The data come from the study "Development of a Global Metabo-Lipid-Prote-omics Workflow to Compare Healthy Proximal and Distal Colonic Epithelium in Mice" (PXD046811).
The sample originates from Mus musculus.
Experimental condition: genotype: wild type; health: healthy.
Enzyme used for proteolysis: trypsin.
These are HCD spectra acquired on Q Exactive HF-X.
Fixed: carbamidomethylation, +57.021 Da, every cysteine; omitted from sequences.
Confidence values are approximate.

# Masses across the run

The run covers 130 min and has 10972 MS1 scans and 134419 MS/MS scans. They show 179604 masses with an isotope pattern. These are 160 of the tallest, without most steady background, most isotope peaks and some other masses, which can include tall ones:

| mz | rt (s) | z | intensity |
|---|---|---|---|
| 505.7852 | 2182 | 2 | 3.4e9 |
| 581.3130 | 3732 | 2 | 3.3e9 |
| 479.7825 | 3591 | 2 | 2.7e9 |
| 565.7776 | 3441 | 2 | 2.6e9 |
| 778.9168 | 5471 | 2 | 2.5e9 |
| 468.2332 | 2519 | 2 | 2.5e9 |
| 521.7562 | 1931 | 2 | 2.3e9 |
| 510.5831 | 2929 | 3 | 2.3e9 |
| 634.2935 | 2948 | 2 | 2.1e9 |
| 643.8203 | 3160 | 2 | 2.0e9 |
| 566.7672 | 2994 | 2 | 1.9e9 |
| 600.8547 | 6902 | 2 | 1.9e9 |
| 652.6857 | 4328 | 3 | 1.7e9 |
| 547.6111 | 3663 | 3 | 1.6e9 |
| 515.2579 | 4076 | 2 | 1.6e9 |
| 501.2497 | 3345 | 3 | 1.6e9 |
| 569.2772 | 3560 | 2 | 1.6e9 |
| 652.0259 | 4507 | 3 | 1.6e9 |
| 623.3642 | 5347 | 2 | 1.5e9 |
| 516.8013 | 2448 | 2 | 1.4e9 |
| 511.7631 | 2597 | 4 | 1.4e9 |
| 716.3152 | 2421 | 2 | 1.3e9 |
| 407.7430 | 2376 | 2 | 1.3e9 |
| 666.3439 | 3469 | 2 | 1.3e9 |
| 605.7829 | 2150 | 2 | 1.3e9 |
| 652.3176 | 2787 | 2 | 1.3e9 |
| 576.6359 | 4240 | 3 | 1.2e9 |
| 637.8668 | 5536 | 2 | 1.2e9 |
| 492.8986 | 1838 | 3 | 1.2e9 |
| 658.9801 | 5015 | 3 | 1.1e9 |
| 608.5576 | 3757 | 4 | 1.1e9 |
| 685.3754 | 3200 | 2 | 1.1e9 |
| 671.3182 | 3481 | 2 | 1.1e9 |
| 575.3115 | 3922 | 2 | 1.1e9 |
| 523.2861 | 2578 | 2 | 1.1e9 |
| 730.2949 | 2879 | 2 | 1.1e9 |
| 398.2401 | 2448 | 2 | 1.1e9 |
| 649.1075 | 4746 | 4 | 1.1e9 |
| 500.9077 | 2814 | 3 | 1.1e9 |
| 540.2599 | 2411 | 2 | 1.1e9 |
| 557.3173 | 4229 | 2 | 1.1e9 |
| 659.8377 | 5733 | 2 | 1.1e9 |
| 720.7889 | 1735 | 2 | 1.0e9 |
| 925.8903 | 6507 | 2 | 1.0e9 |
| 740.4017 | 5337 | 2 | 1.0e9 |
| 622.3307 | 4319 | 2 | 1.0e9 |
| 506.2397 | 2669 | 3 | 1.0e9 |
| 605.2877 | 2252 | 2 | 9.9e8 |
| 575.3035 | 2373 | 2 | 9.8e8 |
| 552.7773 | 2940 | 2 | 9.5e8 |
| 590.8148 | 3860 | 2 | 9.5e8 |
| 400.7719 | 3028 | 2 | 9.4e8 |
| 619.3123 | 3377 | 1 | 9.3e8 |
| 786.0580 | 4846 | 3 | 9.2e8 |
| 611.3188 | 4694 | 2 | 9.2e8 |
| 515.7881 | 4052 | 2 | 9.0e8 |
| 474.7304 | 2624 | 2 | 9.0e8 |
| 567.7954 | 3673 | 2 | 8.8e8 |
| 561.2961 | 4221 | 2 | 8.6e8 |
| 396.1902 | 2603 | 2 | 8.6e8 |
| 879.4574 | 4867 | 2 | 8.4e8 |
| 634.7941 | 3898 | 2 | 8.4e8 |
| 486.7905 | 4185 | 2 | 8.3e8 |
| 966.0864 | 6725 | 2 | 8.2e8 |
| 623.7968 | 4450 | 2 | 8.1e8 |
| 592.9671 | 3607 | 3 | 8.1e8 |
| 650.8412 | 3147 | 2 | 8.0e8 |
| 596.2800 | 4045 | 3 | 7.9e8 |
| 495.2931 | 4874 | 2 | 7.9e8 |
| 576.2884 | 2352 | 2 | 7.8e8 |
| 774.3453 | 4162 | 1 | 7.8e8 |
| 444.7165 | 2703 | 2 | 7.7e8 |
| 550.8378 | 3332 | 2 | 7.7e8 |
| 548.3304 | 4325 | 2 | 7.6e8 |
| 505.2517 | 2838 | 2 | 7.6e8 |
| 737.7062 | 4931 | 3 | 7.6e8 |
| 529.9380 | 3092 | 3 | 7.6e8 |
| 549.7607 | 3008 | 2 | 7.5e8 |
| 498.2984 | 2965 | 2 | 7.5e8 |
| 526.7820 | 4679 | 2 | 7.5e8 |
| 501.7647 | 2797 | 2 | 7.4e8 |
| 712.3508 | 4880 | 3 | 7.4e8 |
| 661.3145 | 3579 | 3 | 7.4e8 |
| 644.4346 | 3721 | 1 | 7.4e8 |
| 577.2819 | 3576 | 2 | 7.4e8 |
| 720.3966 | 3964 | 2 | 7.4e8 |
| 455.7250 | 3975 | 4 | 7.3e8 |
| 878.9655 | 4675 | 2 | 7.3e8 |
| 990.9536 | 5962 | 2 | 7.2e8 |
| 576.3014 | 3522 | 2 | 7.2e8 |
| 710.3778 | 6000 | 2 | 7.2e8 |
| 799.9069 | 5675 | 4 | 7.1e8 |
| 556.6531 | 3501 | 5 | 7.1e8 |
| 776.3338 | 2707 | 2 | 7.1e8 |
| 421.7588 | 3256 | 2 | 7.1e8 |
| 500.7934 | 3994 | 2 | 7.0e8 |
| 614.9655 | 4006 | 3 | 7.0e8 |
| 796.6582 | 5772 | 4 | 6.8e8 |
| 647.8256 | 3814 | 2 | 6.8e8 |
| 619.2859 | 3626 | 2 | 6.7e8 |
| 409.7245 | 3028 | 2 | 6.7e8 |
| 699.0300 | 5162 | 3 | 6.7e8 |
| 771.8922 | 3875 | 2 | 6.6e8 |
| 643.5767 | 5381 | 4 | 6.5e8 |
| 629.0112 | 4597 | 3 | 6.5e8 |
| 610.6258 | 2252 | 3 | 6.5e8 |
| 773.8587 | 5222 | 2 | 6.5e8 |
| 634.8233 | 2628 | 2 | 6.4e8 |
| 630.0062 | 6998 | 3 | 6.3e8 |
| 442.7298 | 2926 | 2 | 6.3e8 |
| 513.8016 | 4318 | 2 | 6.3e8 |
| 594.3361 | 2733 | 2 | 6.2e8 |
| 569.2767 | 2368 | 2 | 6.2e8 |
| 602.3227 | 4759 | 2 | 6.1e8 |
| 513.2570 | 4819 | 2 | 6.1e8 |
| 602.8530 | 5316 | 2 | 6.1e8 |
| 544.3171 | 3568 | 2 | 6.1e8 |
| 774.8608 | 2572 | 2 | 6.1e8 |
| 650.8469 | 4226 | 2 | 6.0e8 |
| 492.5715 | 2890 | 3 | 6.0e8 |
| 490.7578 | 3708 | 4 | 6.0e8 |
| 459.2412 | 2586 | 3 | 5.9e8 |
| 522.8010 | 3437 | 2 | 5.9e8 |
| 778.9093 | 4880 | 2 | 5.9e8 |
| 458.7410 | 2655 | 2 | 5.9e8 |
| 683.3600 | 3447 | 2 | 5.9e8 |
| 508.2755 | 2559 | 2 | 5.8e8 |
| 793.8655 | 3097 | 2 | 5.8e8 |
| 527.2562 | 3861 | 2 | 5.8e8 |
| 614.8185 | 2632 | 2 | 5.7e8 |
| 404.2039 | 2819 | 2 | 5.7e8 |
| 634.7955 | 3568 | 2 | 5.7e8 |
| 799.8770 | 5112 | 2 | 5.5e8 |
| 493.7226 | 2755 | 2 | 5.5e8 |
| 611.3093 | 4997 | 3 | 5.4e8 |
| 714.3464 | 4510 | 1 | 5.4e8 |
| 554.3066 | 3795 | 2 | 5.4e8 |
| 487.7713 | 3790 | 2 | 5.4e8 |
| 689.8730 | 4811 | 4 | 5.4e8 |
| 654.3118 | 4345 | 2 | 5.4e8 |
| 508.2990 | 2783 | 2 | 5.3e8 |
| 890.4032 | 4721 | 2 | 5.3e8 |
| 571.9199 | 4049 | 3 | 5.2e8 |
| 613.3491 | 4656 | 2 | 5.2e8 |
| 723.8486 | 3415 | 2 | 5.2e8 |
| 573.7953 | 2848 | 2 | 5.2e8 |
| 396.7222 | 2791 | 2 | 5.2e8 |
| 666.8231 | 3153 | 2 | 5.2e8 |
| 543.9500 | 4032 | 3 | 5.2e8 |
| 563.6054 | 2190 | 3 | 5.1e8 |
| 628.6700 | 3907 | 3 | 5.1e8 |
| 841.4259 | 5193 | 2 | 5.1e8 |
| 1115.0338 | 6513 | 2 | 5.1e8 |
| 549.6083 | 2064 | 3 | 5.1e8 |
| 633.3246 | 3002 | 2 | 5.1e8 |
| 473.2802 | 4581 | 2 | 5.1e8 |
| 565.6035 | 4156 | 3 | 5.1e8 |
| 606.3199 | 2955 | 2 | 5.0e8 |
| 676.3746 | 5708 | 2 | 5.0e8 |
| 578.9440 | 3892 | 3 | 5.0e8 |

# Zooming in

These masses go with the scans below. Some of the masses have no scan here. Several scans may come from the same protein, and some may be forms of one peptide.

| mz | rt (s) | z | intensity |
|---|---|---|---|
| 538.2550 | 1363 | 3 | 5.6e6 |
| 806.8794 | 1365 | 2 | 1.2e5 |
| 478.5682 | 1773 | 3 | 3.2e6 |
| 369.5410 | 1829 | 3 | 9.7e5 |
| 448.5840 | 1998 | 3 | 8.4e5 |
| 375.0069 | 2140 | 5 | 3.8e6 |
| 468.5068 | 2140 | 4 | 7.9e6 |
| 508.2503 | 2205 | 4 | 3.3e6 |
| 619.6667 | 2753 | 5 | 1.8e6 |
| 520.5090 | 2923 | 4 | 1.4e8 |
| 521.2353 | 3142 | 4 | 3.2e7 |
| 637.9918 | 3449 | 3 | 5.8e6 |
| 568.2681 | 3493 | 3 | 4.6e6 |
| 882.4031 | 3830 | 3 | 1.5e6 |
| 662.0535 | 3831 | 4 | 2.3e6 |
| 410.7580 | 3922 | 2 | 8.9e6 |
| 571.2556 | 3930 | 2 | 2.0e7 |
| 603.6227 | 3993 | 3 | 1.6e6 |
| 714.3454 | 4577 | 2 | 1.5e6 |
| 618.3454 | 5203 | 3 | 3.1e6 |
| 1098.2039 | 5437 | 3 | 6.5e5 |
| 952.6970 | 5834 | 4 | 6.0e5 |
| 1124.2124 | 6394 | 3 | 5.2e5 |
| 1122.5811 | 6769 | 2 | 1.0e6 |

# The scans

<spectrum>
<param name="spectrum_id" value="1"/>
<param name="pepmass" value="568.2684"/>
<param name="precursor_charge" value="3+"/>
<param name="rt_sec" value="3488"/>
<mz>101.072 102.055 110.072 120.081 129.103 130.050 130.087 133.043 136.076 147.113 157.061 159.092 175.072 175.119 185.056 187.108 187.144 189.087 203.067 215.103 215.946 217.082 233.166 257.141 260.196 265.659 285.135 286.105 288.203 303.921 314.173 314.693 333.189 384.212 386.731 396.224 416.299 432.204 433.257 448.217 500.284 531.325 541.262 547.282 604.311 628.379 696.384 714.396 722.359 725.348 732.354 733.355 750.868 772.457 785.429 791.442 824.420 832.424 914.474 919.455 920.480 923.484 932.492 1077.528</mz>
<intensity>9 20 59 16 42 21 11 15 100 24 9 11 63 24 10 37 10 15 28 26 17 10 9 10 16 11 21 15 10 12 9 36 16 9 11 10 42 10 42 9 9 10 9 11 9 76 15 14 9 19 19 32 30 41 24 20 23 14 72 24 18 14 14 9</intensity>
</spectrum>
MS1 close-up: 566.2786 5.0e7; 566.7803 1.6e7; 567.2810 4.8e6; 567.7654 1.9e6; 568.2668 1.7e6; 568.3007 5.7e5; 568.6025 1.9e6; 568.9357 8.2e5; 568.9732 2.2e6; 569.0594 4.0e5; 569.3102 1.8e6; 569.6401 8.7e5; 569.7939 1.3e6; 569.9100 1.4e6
Top candidate: DSGTCHLCPSNTILK
Reliability: 0.99
Protein: Endosome/lysosome-associated apoptosis and autophagy regulator 1 (Elapor1, A2AFS3)
Peak labels:
147.113,y1
260.196,y2
187.144,y3^2
772.457,y7
386.731,y7^2
932.492,y8
722.359,y12^2
750.868,y13^2
203.067,b2
129.103,y1-H2O
130.087,y1-NH3
914.474,y8-H2O
185.056,b2-H2O
175.072,a2
110.072,imm(H)
133.043,imm(C(cam))
Likely co-fragmented peptide: RLYPPSAEYPDLRK (3+, m/z 568.97): y3 416.299, b3 433.257, y4 531.325, y5 628.379, b6 714.396, b7 785.429, y6 791.442, y7 920.480

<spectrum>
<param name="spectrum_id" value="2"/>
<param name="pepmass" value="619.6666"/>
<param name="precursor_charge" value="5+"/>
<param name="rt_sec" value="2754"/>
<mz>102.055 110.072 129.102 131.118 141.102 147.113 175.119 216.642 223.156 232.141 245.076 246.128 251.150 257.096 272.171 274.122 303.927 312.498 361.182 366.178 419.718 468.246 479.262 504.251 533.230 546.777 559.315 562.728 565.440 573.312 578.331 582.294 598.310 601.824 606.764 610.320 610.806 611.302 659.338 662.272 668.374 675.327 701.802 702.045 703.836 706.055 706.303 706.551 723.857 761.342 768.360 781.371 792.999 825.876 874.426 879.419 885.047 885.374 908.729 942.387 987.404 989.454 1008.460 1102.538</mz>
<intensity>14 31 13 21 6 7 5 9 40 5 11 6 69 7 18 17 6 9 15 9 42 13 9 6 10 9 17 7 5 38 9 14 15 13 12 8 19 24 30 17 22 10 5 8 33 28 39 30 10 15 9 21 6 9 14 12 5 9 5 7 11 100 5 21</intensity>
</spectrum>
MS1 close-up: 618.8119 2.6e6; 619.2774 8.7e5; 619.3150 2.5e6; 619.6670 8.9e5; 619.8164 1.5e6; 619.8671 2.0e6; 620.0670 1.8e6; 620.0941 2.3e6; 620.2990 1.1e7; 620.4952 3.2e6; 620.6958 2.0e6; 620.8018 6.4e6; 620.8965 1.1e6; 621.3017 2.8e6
Top candidate: LCPANYYSNKGETSCHPCDADKYSEK
Reliability: 0.60
Protein: Endosome/lysosome-associated apoptosis and autophagy regulator 1 (Elapor1, A2AFS3), if the peptide is right
Peak labels:
147.113,y1
606.764,y10^2
942.387,y16^2
885.047,y22^3
908.729,y23^3
274.122,b2
129.102,y1-H2O
246.128,a2
102.055,imm(E)
110.072,imm(H)
885.374,y22^3 iso1

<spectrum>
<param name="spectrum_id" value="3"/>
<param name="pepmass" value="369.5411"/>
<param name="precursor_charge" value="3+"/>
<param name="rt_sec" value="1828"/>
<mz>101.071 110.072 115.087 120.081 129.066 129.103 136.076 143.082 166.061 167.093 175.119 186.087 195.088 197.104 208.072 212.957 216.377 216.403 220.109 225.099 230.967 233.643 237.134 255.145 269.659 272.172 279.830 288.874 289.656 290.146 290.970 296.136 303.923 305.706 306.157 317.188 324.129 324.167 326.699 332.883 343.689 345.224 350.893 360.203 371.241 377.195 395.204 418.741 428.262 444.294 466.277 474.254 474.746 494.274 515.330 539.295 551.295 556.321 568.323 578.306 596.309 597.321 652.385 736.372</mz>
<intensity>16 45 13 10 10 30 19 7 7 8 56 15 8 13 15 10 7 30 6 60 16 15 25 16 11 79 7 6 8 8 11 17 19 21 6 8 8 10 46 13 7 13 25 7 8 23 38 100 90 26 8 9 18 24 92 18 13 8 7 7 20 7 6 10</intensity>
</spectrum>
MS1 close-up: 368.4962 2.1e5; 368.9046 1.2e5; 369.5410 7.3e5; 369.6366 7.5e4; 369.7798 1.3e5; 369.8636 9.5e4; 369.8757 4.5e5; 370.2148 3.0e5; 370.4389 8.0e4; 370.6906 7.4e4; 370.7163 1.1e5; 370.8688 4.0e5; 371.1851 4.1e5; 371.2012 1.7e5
Top candidate: VHSAVGQGVPR
Reliability: 0.99
Protein: TBC1 domain family member 1 (Tbc1d1, Q60949)
Peak labels:
175.119,y1
272.172,y2
371.241,y3
428.262,y4
556.321,y5
237.134,b2
324.167,b3
395.204,b4
494.274,b5
551.295,b6
736.372,b8
255.145,y2-NH3
539.295,y5-NH3
306.157,b3-H2O
377.195,b4-H2O
466.277,a5
296.136,HSA internal
101.071,imm(Q)
110.072,imm(H)

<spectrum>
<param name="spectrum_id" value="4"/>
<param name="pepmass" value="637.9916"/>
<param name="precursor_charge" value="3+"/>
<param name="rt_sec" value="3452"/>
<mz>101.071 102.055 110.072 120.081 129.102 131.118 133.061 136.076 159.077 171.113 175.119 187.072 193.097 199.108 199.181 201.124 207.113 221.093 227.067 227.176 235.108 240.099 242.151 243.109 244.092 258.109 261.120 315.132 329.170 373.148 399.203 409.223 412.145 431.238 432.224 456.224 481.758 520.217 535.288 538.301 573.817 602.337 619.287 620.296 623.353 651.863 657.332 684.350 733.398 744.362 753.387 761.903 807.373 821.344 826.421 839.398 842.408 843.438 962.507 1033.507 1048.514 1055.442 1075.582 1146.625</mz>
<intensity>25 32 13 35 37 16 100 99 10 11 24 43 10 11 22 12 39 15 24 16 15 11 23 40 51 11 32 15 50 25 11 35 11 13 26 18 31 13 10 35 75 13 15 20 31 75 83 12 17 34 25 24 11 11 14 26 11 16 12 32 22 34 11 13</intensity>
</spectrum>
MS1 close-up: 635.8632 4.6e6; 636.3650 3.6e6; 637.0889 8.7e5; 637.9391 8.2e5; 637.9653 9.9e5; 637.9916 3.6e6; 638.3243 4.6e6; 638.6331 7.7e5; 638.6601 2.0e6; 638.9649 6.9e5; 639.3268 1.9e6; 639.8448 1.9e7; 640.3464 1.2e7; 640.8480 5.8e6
Top candidate: TPDKVNHAVLAVGYGEQN
Reliability: 0.99
Protein: Pro-cathepsin H (Ctsh, P49935)
Peak labels:
133.061,y1
261.120,y2
199.108,b2
432.224,b8^2
962.507,b9
481.758,b9^2
1075.582,b10
538.301,b10^2
1146.625,b11
573.817,b11^2
623.353,b12^2
651.863,b13^2
733.398,b14^2
761.903,b15^2
826.421,b16^2
243.109,y2-H2O
244.092,y2-NH3
753.387,b15-NH3^2
171.113,a2
159.077,GE-CO internal
187.072,GE internal
193.097,GY-CO internal
221.093,GY internal
240.099,EQ-H2O internal
258.109,EQ internal
315.132,GEQ internal
101.071,imm(Q)
102.055,imm(E)
110.072,imm(H)
136.076,imm(Y)

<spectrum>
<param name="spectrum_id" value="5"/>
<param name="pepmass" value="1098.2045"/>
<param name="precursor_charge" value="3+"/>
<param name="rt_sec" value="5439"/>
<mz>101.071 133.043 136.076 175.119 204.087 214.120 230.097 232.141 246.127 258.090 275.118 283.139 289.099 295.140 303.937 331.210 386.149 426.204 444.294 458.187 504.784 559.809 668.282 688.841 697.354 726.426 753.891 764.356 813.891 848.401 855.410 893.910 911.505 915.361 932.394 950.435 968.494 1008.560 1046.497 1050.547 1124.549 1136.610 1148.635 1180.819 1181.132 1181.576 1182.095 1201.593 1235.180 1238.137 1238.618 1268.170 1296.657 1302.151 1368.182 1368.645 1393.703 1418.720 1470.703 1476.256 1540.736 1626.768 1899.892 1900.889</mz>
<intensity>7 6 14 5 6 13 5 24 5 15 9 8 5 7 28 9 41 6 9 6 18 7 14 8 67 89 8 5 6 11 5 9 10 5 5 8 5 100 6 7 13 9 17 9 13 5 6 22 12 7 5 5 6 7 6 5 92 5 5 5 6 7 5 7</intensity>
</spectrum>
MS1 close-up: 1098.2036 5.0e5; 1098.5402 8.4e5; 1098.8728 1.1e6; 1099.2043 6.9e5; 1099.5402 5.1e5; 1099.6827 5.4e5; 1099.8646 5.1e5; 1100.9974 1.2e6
Top candidate: VNEDTMELIRGPDGVCIPCQPGQPGQLVGR
Reliability: 0.99
Protein: Long-chain fatty acid transport protein 4 (Slc27a4, Q91VE0)
Peak labels:
175.119,y1
232.141,y2
331.210,y3
444.294,y4
726.426,y7
911.505,y9
1008.560,y10
504.784,y10^2
1136.610,y11
1296.657,y12
1393.703,y13
697.354,y13^2
753.891,y14^2
1046.497,y20^2
1124.549,y21^2
1302.151,y24^2
214.120,b2
458.187,b4
932.394,b8
1201.593,b10
1470.703,b13
764.356,b14^2
1626.768,b15
813.891,b15^2
893.910,b16^2
1899.892,b17
950.435,b17^2
688.841,y13-NH3^2
915.361,b8-NH3
230.097,PC-CO internal
258.090,PC internal
283.139,QPG internal
289.099,CQ internal
386.149,PCQ internal
668.282,PCQPGQ internal
101.071,imm(Q)
133.043,imm(C(cam))
1900.889,b17 iso1

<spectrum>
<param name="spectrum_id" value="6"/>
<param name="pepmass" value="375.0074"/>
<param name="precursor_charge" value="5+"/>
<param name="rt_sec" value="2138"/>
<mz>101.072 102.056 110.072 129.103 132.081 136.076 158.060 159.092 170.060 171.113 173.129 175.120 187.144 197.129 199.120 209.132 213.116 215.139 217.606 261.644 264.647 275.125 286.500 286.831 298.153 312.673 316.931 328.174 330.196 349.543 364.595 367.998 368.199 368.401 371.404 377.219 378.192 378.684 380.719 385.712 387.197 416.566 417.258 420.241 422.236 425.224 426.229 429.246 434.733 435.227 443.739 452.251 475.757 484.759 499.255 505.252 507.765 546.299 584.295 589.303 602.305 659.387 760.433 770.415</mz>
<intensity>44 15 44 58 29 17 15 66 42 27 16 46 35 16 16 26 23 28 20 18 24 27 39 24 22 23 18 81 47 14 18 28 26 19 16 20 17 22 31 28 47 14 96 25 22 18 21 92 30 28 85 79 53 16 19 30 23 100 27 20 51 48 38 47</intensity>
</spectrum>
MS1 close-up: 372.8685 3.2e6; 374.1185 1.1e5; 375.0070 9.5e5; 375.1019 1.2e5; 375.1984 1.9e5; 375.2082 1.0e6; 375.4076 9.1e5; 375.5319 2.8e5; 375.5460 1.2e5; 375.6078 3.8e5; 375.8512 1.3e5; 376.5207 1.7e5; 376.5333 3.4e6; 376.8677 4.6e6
Top candidate: WKHHPSIQPTLEGGKR
Reliability: 0.98
Protein: Electron transfer flavoprotein-ubiquinone oxidoreductase, mitochondrial (Etfdh, Q921G7)
Peak labels:
175.120,y1
417.258,y4
209.132,y4^2
546.299,y5
659.387,y6
330.196,y6^2
760.433,y7
380.719,y7^2
429.246,y8^2
286.500,y8^3
589.303,b4
387.197,b6^2
443.739,b7^2
507.765,b8^2
264.647,y5-H2O^2
420.241,y8-H2O^2
484.759,y9-NH3^2
298.153,b2-NH3
378.192,b6-H2O^2
378.684,b6-NH3^2
434.733,b7-H2O^2
435.227,b7-NH3^2
499.255,b8-NH3^2
371.404,parent-H2O^5
187.144,TL-CO internal
197.129,TL-H2O internal
215.139,TL internal
275.125,HH internal
101.072,imm(Q)
102.056,imm(E)
110.072,imm(H)
159.092,imm(W)
Likely co-fragmented peptide: NRGPPPSWGR (3+, m/z 375.20): b3 328.174, b4 425.224, y4 505.252, y5 602.305

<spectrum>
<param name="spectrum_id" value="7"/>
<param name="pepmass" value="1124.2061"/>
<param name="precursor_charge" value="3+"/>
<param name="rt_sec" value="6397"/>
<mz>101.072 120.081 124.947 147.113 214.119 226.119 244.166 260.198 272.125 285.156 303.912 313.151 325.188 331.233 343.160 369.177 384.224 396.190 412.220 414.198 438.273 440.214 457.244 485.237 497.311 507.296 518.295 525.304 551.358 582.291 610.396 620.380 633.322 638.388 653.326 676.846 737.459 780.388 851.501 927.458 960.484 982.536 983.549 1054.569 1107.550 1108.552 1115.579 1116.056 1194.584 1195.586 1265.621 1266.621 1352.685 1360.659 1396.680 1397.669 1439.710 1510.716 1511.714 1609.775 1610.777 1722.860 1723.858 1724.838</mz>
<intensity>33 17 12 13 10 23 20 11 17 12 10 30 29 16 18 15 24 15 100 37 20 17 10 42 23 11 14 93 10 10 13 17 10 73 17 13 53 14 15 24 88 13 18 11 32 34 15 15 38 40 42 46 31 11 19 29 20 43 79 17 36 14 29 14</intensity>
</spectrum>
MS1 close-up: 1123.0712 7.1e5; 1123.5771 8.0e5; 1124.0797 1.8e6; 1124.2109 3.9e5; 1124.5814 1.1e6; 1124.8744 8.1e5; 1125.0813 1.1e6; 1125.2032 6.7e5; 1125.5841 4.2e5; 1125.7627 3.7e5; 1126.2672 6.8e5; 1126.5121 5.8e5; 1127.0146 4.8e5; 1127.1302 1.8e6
Top candidate: AEAAAAPAPAAGP[Oxidation]GQMSFTFASPTQVFFDSANVK
Reliability: 0.75
Could also be: AEAAAAPAPAAGPGQM[Oxidation]SFTFASPTQVFFDSANVK 0.10
Protein: ATP synthase F(1) complex subunit delta, mitochondrial (Atp5f1d, Q9D3D9)
Peak labels, assuming the first:
147.113,y1
518.295,y5
633.322,y6
780.388,y7
927.458,y8
1352.685,y12
676.846,y12^2
1439.710,y13
272.125,b3
343.160,b4
414.198,b5
485.237,b6
582.291,b7
653.326,b8
396.190,b5-H2O
457.244,a6
214.119,AAA internal
285.156,ANV internal
313.151,AAGP[Oxidation] internal
101.072,imm(Q)
120.081,imm(F)

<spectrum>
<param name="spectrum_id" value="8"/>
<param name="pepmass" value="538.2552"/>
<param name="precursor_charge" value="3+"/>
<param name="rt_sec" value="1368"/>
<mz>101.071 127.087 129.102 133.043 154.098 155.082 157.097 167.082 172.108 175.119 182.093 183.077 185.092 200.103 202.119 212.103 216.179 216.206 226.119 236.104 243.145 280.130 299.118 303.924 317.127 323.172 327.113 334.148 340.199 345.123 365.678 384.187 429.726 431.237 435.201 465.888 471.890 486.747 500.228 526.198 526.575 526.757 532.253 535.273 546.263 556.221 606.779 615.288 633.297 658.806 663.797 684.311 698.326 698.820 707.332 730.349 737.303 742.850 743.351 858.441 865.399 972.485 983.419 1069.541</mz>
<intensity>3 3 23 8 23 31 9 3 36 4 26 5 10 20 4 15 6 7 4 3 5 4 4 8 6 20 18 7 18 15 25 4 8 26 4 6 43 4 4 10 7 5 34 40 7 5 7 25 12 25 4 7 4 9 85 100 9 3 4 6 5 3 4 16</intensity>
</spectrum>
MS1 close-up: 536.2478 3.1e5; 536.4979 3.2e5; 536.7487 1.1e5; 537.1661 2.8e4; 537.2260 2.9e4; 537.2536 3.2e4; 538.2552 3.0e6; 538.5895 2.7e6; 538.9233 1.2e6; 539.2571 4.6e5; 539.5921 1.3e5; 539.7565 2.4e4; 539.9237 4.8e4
Top candidate: QAPSCPNKPSDGQAR
Reliability: 0.99
Protein: Leiomodin-1 (Lmod1, Q8BVA4)
Peak labels:
175.119,y1
431.237,y4
546.263,y5
633.297,y6
730.349,y7
365.678,y7^2
858.441,y8
429.726,y8^2
972.485,y9
486.747,y9^2
1069.541,y10
535.273,y10^2
615.288,y11^2
658.806,y12^2
707.332,y13^2
471.890,y13^3
742.850,y14^2
200.103,b2
384.187,b4
684.311,b13^2
526.757,y10-NH3^2
606.779,y11-NH3^2
698.326,y13-H2O^2
698.820,y13-NH3^2
182.093,b2-H2O
183.077,b2-NH3
280.130,b3-NH3
737.303,b7-H2O
865.399,b8-H2O
101.071,a1
172.108,a2
532.253,parent-H2O^3
157.097,PS-CO internal
167.082,PS-H2O internal
185.092,PS internal
212.103,PN internal
243.145,NK internal
327.113,PSC-H2O internal
340.199,PNK internal
345.123,PSC internal
500.228,CPNK internal
556.221,PSCPN internal
133.043,imm(C(cam))
743.351,y14^2 iso1

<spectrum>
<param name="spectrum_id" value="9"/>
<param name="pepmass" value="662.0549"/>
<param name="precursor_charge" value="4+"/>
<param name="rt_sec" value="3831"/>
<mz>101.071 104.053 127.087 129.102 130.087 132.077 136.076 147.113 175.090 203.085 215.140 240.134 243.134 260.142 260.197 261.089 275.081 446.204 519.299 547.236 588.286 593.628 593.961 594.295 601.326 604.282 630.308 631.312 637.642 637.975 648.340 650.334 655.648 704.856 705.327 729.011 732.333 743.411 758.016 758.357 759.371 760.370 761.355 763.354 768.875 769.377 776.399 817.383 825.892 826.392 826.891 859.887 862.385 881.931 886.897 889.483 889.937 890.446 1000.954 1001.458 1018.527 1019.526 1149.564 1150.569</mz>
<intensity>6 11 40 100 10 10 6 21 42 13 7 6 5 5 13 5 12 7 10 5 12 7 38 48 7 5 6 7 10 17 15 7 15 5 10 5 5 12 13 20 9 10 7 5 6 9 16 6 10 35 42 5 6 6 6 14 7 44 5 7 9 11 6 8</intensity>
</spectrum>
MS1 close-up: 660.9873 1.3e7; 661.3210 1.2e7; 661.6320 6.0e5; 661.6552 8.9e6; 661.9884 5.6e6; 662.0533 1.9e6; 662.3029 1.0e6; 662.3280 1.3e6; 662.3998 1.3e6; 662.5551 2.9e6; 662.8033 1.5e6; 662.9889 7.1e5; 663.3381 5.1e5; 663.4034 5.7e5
Top candidate: NCVSALDLSEHYQEVHTEQETR
Reliability: 0.90
Protein: Eea1 protein (Eea1, Q05CS7)
Peak labels:
763.354,y6
886.897,y14^2
1000.954,y16^2
705.327,y17^3
729.011,y18^3
758.016,y19^3
275.081,b2
101.071,imm(Q)
136.076,imm(Y)
758.357,y19^3 iso1
1001.458,y16^2 iso1
Likely co-fragmented peptide: AMKDEEKMELQEMQLK (3+, m/z 660.99): y1 147.113, b2 203.085, y2 260.197, b4 446.204, y4 519.299, y5 648.340, y6 776.399, y7 889.483, y8 1018.527, y9 1149.564

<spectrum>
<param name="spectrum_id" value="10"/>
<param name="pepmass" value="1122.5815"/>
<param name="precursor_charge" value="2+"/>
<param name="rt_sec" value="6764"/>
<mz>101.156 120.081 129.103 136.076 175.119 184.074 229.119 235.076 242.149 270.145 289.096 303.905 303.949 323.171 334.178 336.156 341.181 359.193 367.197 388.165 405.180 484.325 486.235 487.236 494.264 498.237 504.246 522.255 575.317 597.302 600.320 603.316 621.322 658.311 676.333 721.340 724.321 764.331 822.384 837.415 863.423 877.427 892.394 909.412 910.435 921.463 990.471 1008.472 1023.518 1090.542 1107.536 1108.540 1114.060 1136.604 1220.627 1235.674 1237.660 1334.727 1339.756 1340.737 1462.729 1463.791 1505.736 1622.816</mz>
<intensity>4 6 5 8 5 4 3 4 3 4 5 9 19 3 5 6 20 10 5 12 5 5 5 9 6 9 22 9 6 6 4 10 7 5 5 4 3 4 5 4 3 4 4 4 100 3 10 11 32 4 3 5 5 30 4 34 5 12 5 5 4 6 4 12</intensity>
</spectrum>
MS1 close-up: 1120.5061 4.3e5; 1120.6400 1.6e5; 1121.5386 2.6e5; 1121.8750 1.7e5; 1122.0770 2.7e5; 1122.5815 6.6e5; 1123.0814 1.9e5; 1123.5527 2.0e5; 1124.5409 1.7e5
Top candidate: SVTAYVCQVVIIPSEVMGYK picked at isotope +1
Reliability: 0.99
Protein: Endosome/lysosome-associated apoptosis and autophagy regulator 1 (Elapor1, A2AFS3)
Peak labels:
367.197,y3
498.237,y4
597.302,y5
910.435,y8
1023.518,y9
1136.604,y10
1235.674,y11
1334.727,y12
1622.816,y14
359.193,b4
522.255,b5
621.322,b6
909.412,b8
1008.472,b9
1107.536,b10
1220.627,b11
129.103,y1-H2O
270.145,b3-H2O
341.181,b4-H2O
504.246,b5-H2O
603.316,b6-H2O
892.394,b8-NH3
990.471,b9-H2O
1090.542,b10-NH3
229.119,EV internal
289.096,CQ internal
336.156,TAY internal
388.165,VCQ internal
487.236,VCQV internal
136.076,imm(Y)
1108.540,b10 iso1

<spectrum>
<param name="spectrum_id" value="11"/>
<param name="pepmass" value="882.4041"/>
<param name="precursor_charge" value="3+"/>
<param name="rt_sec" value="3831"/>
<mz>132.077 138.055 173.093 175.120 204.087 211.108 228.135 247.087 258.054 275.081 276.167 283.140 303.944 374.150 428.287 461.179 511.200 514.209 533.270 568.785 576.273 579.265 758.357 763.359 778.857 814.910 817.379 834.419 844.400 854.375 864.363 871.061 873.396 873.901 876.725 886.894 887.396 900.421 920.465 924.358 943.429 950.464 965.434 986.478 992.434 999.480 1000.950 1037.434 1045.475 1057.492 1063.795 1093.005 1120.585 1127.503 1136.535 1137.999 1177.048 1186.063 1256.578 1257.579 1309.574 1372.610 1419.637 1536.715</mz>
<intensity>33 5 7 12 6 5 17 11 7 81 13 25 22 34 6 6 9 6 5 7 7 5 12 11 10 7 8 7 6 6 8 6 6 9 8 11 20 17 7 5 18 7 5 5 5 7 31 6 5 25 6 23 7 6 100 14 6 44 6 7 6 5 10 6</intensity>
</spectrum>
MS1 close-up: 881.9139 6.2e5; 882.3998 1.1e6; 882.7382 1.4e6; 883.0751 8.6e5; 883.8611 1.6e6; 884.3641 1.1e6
Same neutral mass as scan 9, at another charge and at about the same time. The peaks in common include scan 9's b2, y6, y14^2 and y16^2.
Top candidate: NCVSALDLSEHYQEVHTEQETR
Reliability: 0.99
Protein: Eea1 protein (Eea1, Q05CS7)
Peak labels:
175.120,y1
276.167,y2
533.270,y4
763.359,y6
900.421,y7
999.480,y8
1256.578,y10
1419.637,y11
778.857,y12^2
886.894,y14^2
943.429,y15^2
1000.950,y16^2
1057.492,y17^2
1093.005,y18^2
1136.535,y19^2
1186.063,y20^2
275.081,b2
374.150,b3
461.179,b4
873.396,b8
992.434,b17^2
1127.503,y19-H2O^2
1177.048,y20-H2O^2
1257.579,y21-NH3^2
258.054,b2-NH3
514.209,b5-H2O
1372.610,b12-NH3
247.087,a2
876.725,parent-NH3^3
887.396,y14^2 iso1

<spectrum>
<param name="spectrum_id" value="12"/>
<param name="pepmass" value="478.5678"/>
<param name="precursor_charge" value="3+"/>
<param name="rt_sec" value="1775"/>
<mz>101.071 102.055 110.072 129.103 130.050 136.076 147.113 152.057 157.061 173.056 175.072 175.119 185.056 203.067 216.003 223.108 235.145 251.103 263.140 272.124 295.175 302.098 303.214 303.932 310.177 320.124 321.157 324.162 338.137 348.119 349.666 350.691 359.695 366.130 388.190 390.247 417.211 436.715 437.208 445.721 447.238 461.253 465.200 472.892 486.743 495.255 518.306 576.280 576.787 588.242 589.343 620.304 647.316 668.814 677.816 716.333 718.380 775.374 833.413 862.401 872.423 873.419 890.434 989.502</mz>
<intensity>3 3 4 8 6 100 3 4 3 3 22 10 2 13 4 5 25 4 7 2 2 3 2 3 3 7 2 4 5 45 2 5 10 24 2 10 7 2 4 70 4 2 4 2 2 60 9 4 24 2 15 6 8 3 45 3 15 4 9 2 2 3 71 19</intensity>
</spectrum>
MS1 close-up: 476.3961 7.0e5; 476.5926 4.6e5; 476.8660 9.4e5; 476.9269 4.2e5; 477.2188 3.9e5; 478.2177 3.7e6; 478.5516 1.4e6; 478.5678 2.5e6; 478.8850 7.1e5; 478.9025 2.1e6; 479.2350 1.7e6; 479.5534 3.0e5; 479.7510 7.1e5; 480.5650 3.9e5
Top candidate: KWEQSGAAEHYK
Reliability: 0.99
Protein: H-2 class I histocompatibility antigen, D-B alpha chain (H2-D1, P01899)
Peak labels:
147.113,y1
310.177,y2
447.238,y3
576.280,y4
647.316,y5
324.162,y5^2
775.374,y7
388.190,y7^2
862.401,y8
716.333,b6
129.103,y1-H2O
321.157,b5-H2O^2
349.666,b6-H2O^2
472.892,parent-NH3^3
101.071,imm(Q)
102.055,imm(E)
110.072,imm(H)
136.076,imm(Y)

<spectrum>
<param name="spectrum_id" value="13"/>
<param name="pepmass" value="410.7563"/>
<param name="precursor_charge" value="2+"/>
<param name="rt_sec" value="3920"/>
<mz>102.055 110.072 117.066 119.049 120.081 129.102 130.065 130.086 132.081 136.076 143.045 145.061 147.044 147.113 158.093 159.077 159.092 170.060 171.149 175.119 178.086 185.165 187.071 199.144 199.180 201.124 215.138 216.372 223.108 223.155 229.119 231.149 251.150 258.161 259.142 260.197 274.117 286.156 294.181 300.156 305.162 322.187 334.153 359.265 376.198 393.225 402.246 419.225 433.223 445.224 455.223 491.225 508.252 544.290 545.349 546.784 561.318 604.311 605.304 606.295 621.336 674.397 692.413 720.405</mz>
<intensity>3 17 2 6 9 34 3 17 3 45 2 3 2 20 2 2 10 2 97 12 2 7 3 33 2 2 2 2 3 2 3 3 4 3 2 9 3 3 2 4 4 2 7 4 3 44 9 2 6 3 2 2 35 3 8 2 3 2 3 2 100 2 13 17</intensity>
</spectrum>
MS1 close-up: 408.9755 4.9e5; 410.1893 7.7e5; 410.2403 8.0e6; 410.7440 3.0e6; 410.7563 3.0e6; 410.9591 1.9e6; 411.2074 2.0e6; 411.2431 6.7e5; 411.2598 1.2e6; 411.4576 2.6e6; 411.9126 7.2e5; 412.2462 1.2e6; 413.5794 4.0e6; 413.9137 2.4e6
Top candidate: not identified

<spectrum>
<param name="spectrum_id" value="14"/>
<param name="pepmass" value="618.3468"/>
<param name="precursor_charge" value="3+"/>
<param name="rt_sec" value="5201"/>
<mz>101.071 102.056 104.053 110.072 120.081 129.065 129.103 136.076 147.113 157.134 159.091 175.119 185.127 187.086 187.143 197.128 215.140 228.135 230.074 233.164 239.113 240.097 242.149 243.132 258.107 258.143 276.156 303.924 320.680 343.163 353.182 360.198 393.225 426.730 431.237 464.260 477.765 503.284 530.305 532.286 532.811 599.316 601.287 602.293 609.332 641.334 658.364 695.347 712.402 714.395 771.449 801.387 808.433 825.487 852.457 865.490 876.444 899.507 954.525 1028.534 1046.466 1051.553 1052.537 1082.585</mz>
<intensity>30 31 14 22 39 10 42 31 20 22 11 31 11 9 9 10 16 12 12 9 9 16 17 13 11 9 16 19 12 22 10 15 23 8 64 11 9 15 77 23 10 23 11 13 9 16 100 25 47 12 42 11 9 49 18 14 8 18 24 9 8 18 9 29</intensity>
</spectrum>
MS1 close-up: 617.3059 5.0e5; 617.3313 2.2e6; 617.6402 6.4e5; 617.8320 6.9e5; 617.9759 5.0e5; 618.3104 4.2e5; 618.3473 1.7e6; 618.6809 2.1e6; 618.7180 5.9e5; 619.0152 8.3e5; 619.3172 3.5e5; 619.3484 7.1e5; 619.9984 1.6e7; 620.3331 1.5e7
Top candidate: KQNLDLLEQLQVANAR
Reliability: 0.99
Protein: TBC1 domain family member 1 (Tbc1d1, Q60949)
Peak labels:
175.119,y1
360.198,y3
431.237,y4
530.305,y5
658.364,y6
771.449,y7
899.507,y8
599.316,b5
712.402,b6
825.487,b7
954.525,b8
477.765,b8^2
1082.585,b9
641.334,y6-NH3
120.081,b2-H2O^2
228.135,NL internal
240.097,EQ-H2O internal
242.149,QL internal
258.107,EQ internal
343.163,NLD internal
101.071,imm(Q)
102.056,imm(E)

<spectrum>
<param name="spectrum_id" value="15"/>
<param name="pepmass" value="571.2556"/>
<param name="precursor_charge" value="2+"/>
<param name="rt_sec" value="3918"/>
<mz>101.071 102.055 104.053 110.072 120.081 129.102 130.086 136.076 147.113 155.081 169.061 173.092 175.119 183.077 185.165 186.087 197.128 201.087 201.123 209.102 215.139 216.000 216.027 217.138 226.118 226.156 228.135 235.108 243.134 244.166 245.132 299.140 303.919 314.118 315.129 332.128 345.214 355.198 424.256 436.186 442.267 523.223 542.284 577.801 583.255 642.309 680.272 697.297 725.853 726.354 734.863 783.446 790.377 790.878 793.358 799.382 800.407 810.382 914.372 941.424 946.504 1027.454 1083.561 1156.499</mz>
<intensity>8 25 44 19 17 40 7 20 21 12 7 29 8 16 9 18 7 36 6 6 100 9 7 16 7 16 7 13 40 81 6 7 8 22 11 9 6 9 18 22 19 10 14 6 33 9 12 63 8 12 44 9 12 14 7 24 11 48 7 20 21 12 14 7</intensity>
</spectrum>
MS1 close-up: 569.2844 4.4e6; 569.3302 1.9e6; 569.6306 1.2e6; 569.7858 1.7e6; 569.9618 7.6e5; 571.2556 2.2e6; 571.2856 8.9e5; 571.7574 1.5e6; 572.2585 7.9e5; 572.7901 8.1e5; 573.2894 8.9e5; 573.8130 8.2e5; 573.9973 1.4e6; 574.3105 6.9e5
Top candidate: EAMLNFCEK
Reliability: 0.99
Protein: Leiomodin-1 (Lmod1, Q8BVA4)
Peak labels:
147.113,y1
436.186,y3
583.255,y4
697.297,y5
810.382,y6
941.424,y7
201.087,b2
332.128,b3
129.102,y1-H2O
130.086,y1-NH3
680.272,y5-NH3
793.358,y6-NH3
183.077,b2-H2O
314.118,b3-H2O
102.055,a1
173.092,a2
104.053,imm(M)
120.081,imm(F)

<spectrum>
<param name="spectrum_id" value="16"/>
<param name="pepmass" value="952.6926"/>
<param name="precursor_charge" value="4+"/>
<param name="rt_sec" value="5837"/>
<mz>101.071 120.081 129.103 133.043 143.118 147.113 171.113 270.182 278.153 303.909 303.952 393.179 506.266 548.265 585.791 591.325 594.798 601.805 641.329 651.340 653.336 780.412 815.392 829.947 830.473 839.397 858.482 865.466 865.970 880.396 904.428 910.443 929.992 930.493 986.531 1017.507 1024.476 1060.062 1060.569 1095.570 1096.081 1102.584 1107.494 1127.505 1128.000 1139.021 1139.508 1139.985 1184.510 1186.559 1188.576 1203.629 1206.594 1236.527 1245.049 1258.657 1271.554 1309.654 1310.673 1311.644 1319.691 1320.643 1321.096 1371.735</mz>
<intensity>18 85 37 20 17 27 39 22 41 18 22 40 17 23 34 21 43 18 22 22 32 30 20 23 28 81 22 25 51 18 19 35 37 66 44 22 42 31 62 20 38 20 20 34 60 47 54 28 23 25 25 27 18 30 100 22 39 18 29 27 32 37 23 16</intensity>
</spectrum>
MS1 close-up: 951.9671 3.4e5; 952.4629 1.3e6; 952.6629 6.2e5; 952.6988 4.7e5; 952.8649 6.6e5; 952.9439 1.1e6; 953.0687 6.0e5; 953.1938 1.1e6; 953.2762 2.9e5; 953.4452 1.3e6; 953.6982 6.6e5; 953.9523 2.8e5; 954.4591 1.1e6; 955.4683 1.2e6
Top candidate: VAVPHSPGLCTSLPDPVKGTECSFSCNAGEFLDMK
Reliability: 0.99
Protein: Endosome/lysosome-associated apoptosis and autophagy regulator 1 (Elapor1, A2AFS3)
Peak labels:
147.113,y1
278.153,y2
393.179,y3
506.266,y4
653.336,y5
839.397,y7
910.443,y8
1024.476,y9
1184.510,y10
1271.554,y11
1139.021,y20^2
1245.049,y22^2
171.113,b2
270.182,b3
591.325,b6
858.482,b9
1206.594,b12
1319.691,b13
129.103,y1-H2O
1236.527,y22-NH3^2
1188.576,b12-H2O
594.798,b12-H2O^2
651.340,b13-H2O^2
1186.559,b23-H2O^2
143.118,a2
120.081,imm(F)
133.043,imm(C(cam))

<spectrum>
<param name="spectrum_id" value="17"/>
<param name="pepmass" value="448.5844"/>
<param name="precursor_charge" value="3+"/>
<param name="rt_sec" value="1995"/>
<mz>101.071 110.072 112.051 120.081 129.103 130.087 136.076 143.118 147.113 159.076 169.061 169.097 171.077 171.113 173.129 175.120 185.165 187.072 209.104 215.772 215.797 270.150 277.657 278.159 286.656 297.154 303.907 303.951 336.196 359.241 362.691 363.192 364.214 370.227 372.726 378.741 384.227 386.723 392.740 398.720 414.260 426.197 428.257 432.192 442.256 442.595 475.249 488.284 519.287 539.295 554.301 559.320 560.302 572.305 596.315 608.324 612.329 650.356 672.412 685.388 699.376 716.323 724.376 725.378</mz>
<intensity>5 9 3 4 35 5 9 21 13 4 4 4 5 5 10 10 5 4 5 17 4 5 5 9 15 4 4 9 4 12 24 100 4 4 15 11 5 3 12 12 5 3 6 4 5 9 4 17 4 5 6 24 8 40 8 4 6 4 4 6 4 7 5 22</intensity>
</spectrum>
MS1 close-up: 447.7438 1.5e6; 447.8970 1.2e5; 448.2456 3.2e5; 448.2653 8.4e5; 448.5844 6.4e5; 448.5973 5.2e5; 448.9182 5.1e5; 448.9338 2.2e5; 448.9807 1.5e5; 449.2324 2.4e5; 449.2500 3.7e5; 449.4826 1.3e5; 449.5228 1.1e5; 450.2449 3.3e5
Top candidate: KMGDKVLPAQEK
Reliability: 0.99
Protein: Leiomodin-1 (Lmod1, Q8BVA4)
Peak labels:
147.113,y1
475.249,y4
572.305,y5
286.656,y5^2
685.388,y6
608.324,y11^2
432.192,b4
386.723,b7^2
129.103,y1-H2O
130.087,y1-NH3
101.071,imm(Q)

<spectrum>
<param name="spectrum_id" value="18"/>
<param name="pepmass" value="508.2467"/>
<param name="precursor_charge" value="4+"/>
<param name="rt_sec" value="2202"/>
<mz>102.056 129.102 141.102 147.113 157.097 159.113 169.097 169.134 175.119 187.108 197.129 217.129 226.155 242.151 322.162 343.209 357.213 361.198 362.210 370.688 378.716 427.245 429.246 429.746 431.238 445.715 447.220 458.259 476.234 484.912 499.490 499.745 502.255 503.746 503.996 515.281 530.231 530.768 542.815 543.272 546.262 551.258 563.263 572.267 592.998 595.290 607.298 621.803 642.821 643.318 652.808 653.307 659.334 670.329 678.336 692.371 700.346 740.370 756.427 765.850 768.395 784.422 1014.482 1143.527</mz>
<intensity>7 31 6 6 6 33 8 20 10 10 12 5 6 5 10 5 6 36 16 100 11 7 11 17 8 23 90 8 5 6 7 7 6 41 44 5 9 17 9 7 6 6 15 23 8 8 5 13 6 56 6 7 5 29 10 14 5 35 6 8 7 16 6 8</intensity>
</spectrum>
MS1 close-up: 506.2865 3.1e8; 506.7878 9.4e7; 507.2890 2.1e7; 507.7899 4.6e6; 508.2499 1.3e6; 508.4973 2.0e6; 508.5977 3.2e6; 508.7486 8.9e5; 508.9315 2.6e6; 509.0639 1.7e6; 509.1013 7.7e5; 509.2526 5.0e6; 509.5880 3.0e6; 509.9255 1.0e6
Top candidate: ENKKPEDEGIGSGGRDWR
Reliability: 0.99
Protein: Leiomodin-1 (Lmod1, Q8BVA4)
Peak labels:
175.119,y1
361.198,y2
445.715,y8^2
502.255,y9^2
530.768,y10^2
595.290,y11^2
652.808,y12^2
765.850,y14^2
102.056,a1
503.746,parent-H2O^4
503.996,parent-NH3^4
653.307,y12^2 iso1

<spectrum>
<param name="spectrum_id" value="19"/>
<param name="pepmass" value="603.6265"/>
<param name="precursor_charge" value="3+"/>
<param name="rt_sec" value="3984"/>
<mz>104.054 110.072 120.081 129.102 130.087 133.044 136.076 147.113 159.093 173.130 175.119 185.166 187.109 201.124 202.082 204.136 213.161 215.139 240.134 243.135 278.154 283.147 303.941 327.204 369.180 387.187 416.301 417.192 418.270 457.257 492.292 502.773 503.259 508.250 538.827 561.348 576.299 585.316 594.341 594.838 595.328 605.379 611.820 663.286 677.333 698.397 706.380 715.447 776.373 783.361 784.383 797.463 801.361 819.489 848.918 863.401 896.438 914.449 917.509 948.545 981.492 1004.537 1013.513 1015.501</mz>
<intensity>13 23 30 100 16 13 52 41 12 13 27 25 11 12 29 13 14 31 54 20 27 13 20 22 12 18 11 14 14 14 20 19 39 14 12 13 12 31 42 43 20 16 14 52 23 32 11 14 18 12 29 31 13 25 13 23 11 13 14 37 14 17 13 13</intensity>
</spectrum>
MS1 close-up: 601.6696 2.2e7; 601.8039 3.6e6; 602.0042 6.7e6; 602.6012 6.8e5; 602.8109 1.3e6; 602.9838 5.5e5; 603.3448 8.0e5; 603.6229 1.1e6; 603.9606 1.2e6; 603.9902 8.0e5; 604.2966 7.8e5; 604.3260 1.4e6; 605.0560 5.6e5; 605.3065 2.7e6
Top candidate: YFHHFTLSLCGNQGK
Reliability: 0.99
Protein: Endosome/lysosome-associated apoptosis and autophagy regulator 1 (Elapor1, A2AFS3)
Peak labels:
147.113,y1
204.136,y2
503.259,y5
663.286,y6
776.373,y7
863.401,y8
417.192,b6^2
129.102,y1-H2O
130.087,y1-NH3
187.109,y2-NH3
508.250,b8-H2O^2
283.147,a2
110.072,imm(H)
120.081,imm(F)
133.044,imm(C(cam))
136.076,imm(Y)

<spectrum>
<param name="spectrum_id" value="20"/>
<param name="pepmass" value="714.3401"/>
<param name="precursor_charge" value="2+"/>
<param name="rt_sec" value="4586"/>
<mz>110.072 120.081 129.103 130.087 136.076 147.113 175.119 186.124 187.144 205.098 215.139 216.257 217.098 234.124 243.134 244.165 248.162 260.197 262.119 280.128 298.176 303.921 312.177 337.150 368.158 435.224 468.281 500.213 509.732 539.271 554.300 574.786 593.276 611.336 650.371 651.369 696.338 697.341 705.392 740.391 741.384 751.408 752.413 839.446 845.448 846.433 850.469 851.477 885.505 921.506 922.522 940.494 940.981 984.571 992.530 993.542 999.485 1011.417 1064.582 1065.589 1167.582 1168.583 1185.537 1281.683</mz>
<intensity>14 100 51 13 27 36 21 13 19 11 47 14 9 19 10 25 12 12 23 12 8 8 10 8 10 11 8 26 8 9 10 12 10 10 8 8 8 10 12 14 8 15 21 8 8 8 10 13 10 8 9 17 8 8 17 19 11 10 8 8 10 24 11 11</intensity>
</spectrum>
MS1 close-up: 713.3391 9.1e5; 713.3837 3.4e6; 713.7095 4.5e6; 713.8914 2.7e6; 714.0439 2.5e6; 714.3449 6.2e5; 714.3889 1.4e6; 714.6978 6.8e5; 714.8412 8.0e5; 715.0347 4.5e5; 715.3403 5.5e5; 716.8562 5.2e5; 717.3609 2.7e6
Top candidate: LEGECVEWLHR
Reliability: 0.95
Protein: H-2 class I histocompatibility antigen, D-B alpha chain (H2-D1, P01899) (or a close relative)
Peak labels:
175.119,y1
312.177,y2
611.336,y4
740.391,y5
839.446,y6
999.485,y7
1185.537,y9
593.276,y9^2
243.134,b2
215.139,a2
110.072,imm(H)

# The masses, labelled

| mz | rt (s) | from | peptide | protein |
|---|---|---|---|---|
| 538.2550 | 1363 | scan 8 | QAPSCPNKPSDGQAR | Lmod1 |
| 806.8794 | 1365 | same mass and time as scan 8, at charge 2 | QAPSCPNKPSDGQAR | Lmod1 |
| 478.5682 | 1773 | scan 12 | KWEQSGAAEHYK | H2-D1 |
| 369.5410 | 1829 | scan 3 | VHSAVGQGVPR | Tbc1d1 |
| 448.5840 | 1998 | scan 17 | KMGDKVLPAQEK | Lmod1 |
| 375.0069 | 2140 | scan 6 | WKHHPSIQPTLEGGKR | Etfdh |
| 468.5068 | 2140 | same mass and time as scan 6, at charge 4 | WKHHPSIQPTLEGGKR | Etfdh |
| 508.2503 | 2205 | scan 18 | ENKKPEDEGIGSGGRDWR | Lmod1 |
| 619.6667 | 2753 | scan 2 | LCPANYYSNKGETSCHPCDADKYSEK (uncertain) | Elapor1, if the peptide is right |
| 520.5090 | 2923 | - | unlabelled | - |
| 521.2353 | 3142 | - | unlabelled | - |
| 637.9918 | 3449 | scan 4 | TPDKVNHAVLAVGYGEQN | Ctsh |
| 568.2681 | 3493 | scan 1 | DSGTCHLCPSNTILK | Elapor1 |
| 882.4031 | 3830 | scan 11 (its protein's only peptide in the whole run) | NCVSALDLSEHYQEVHTEQETR | Eea1 (rests on one peptide) |
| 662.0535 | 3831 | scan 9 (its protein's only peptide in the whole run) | NCVSALDLSEHYQEVHTEQETR | Eea1 (rests on one peptide) |
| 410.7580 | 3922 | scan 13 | unlabelled | - |
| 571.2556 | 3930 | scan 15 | EAMLNFCEK | Lmod1 |
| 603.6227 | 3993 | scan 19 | YFHHFTLSLCGNQGK | Elapor1 |
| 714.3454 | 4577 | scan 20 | LEGECVEWLHR | H2-D1 (or a close relative) |
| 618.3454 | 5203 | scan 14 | KQNLDLLEQLQVANAR | Tbc1d1 |
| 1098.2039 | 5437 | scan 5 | VNEDTMELIRGPDGVCIPCQPGQPGQLVGR | Slc27a4 |
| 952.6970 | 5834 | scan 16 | VAVPHSPGLCTSLPDPVKGTECSFSCNAGEFLDMK | Elapor1 |
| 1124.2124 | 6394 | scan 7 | AEAAAAPAPAAGP[Oxidation]GQMSFTFASPTQVFFDSANVK (site uncertain) | Atp5f1d |
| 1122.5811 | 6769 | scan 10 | SVTAYVCQVVIIPSEVMGYK picked at isotope +1 | Elapor1 |

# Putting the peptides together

- Scans 1, 10, 16 and 19: 4 peptides of Endosome/lysosome-associated apoptosis and autophagy regulator 1 (Elapor1, A2AFS3). These scans cover residues 70-104, 610-624, 691-705 and 729-748 of its 1009 residues. Scan 2 may belong here too.
- Scans 3 and 14: 2 peptides of TBC1 domain family member 1 (Tbc1d1, Q60949). These scans cover residues 880-890 and 1179-1194 of its 1255 residues.
- Scans 8, 15, 17 and 18: 4 peptides of Leiomodin-1 (Lmod1, Q8BVA4). These scans cover residues 66-74, 243-260, 289-303 and 556-567 of its 595 residues.
- Scans 12 and 20: 2 peptides of H-2 class I histocompatibility antigen, D-B alpha chain (H2-D1, P01899). These scans cover residues 170-181 and 184-194 of its 362 residues. 1 of the peptides could also come from a close relative.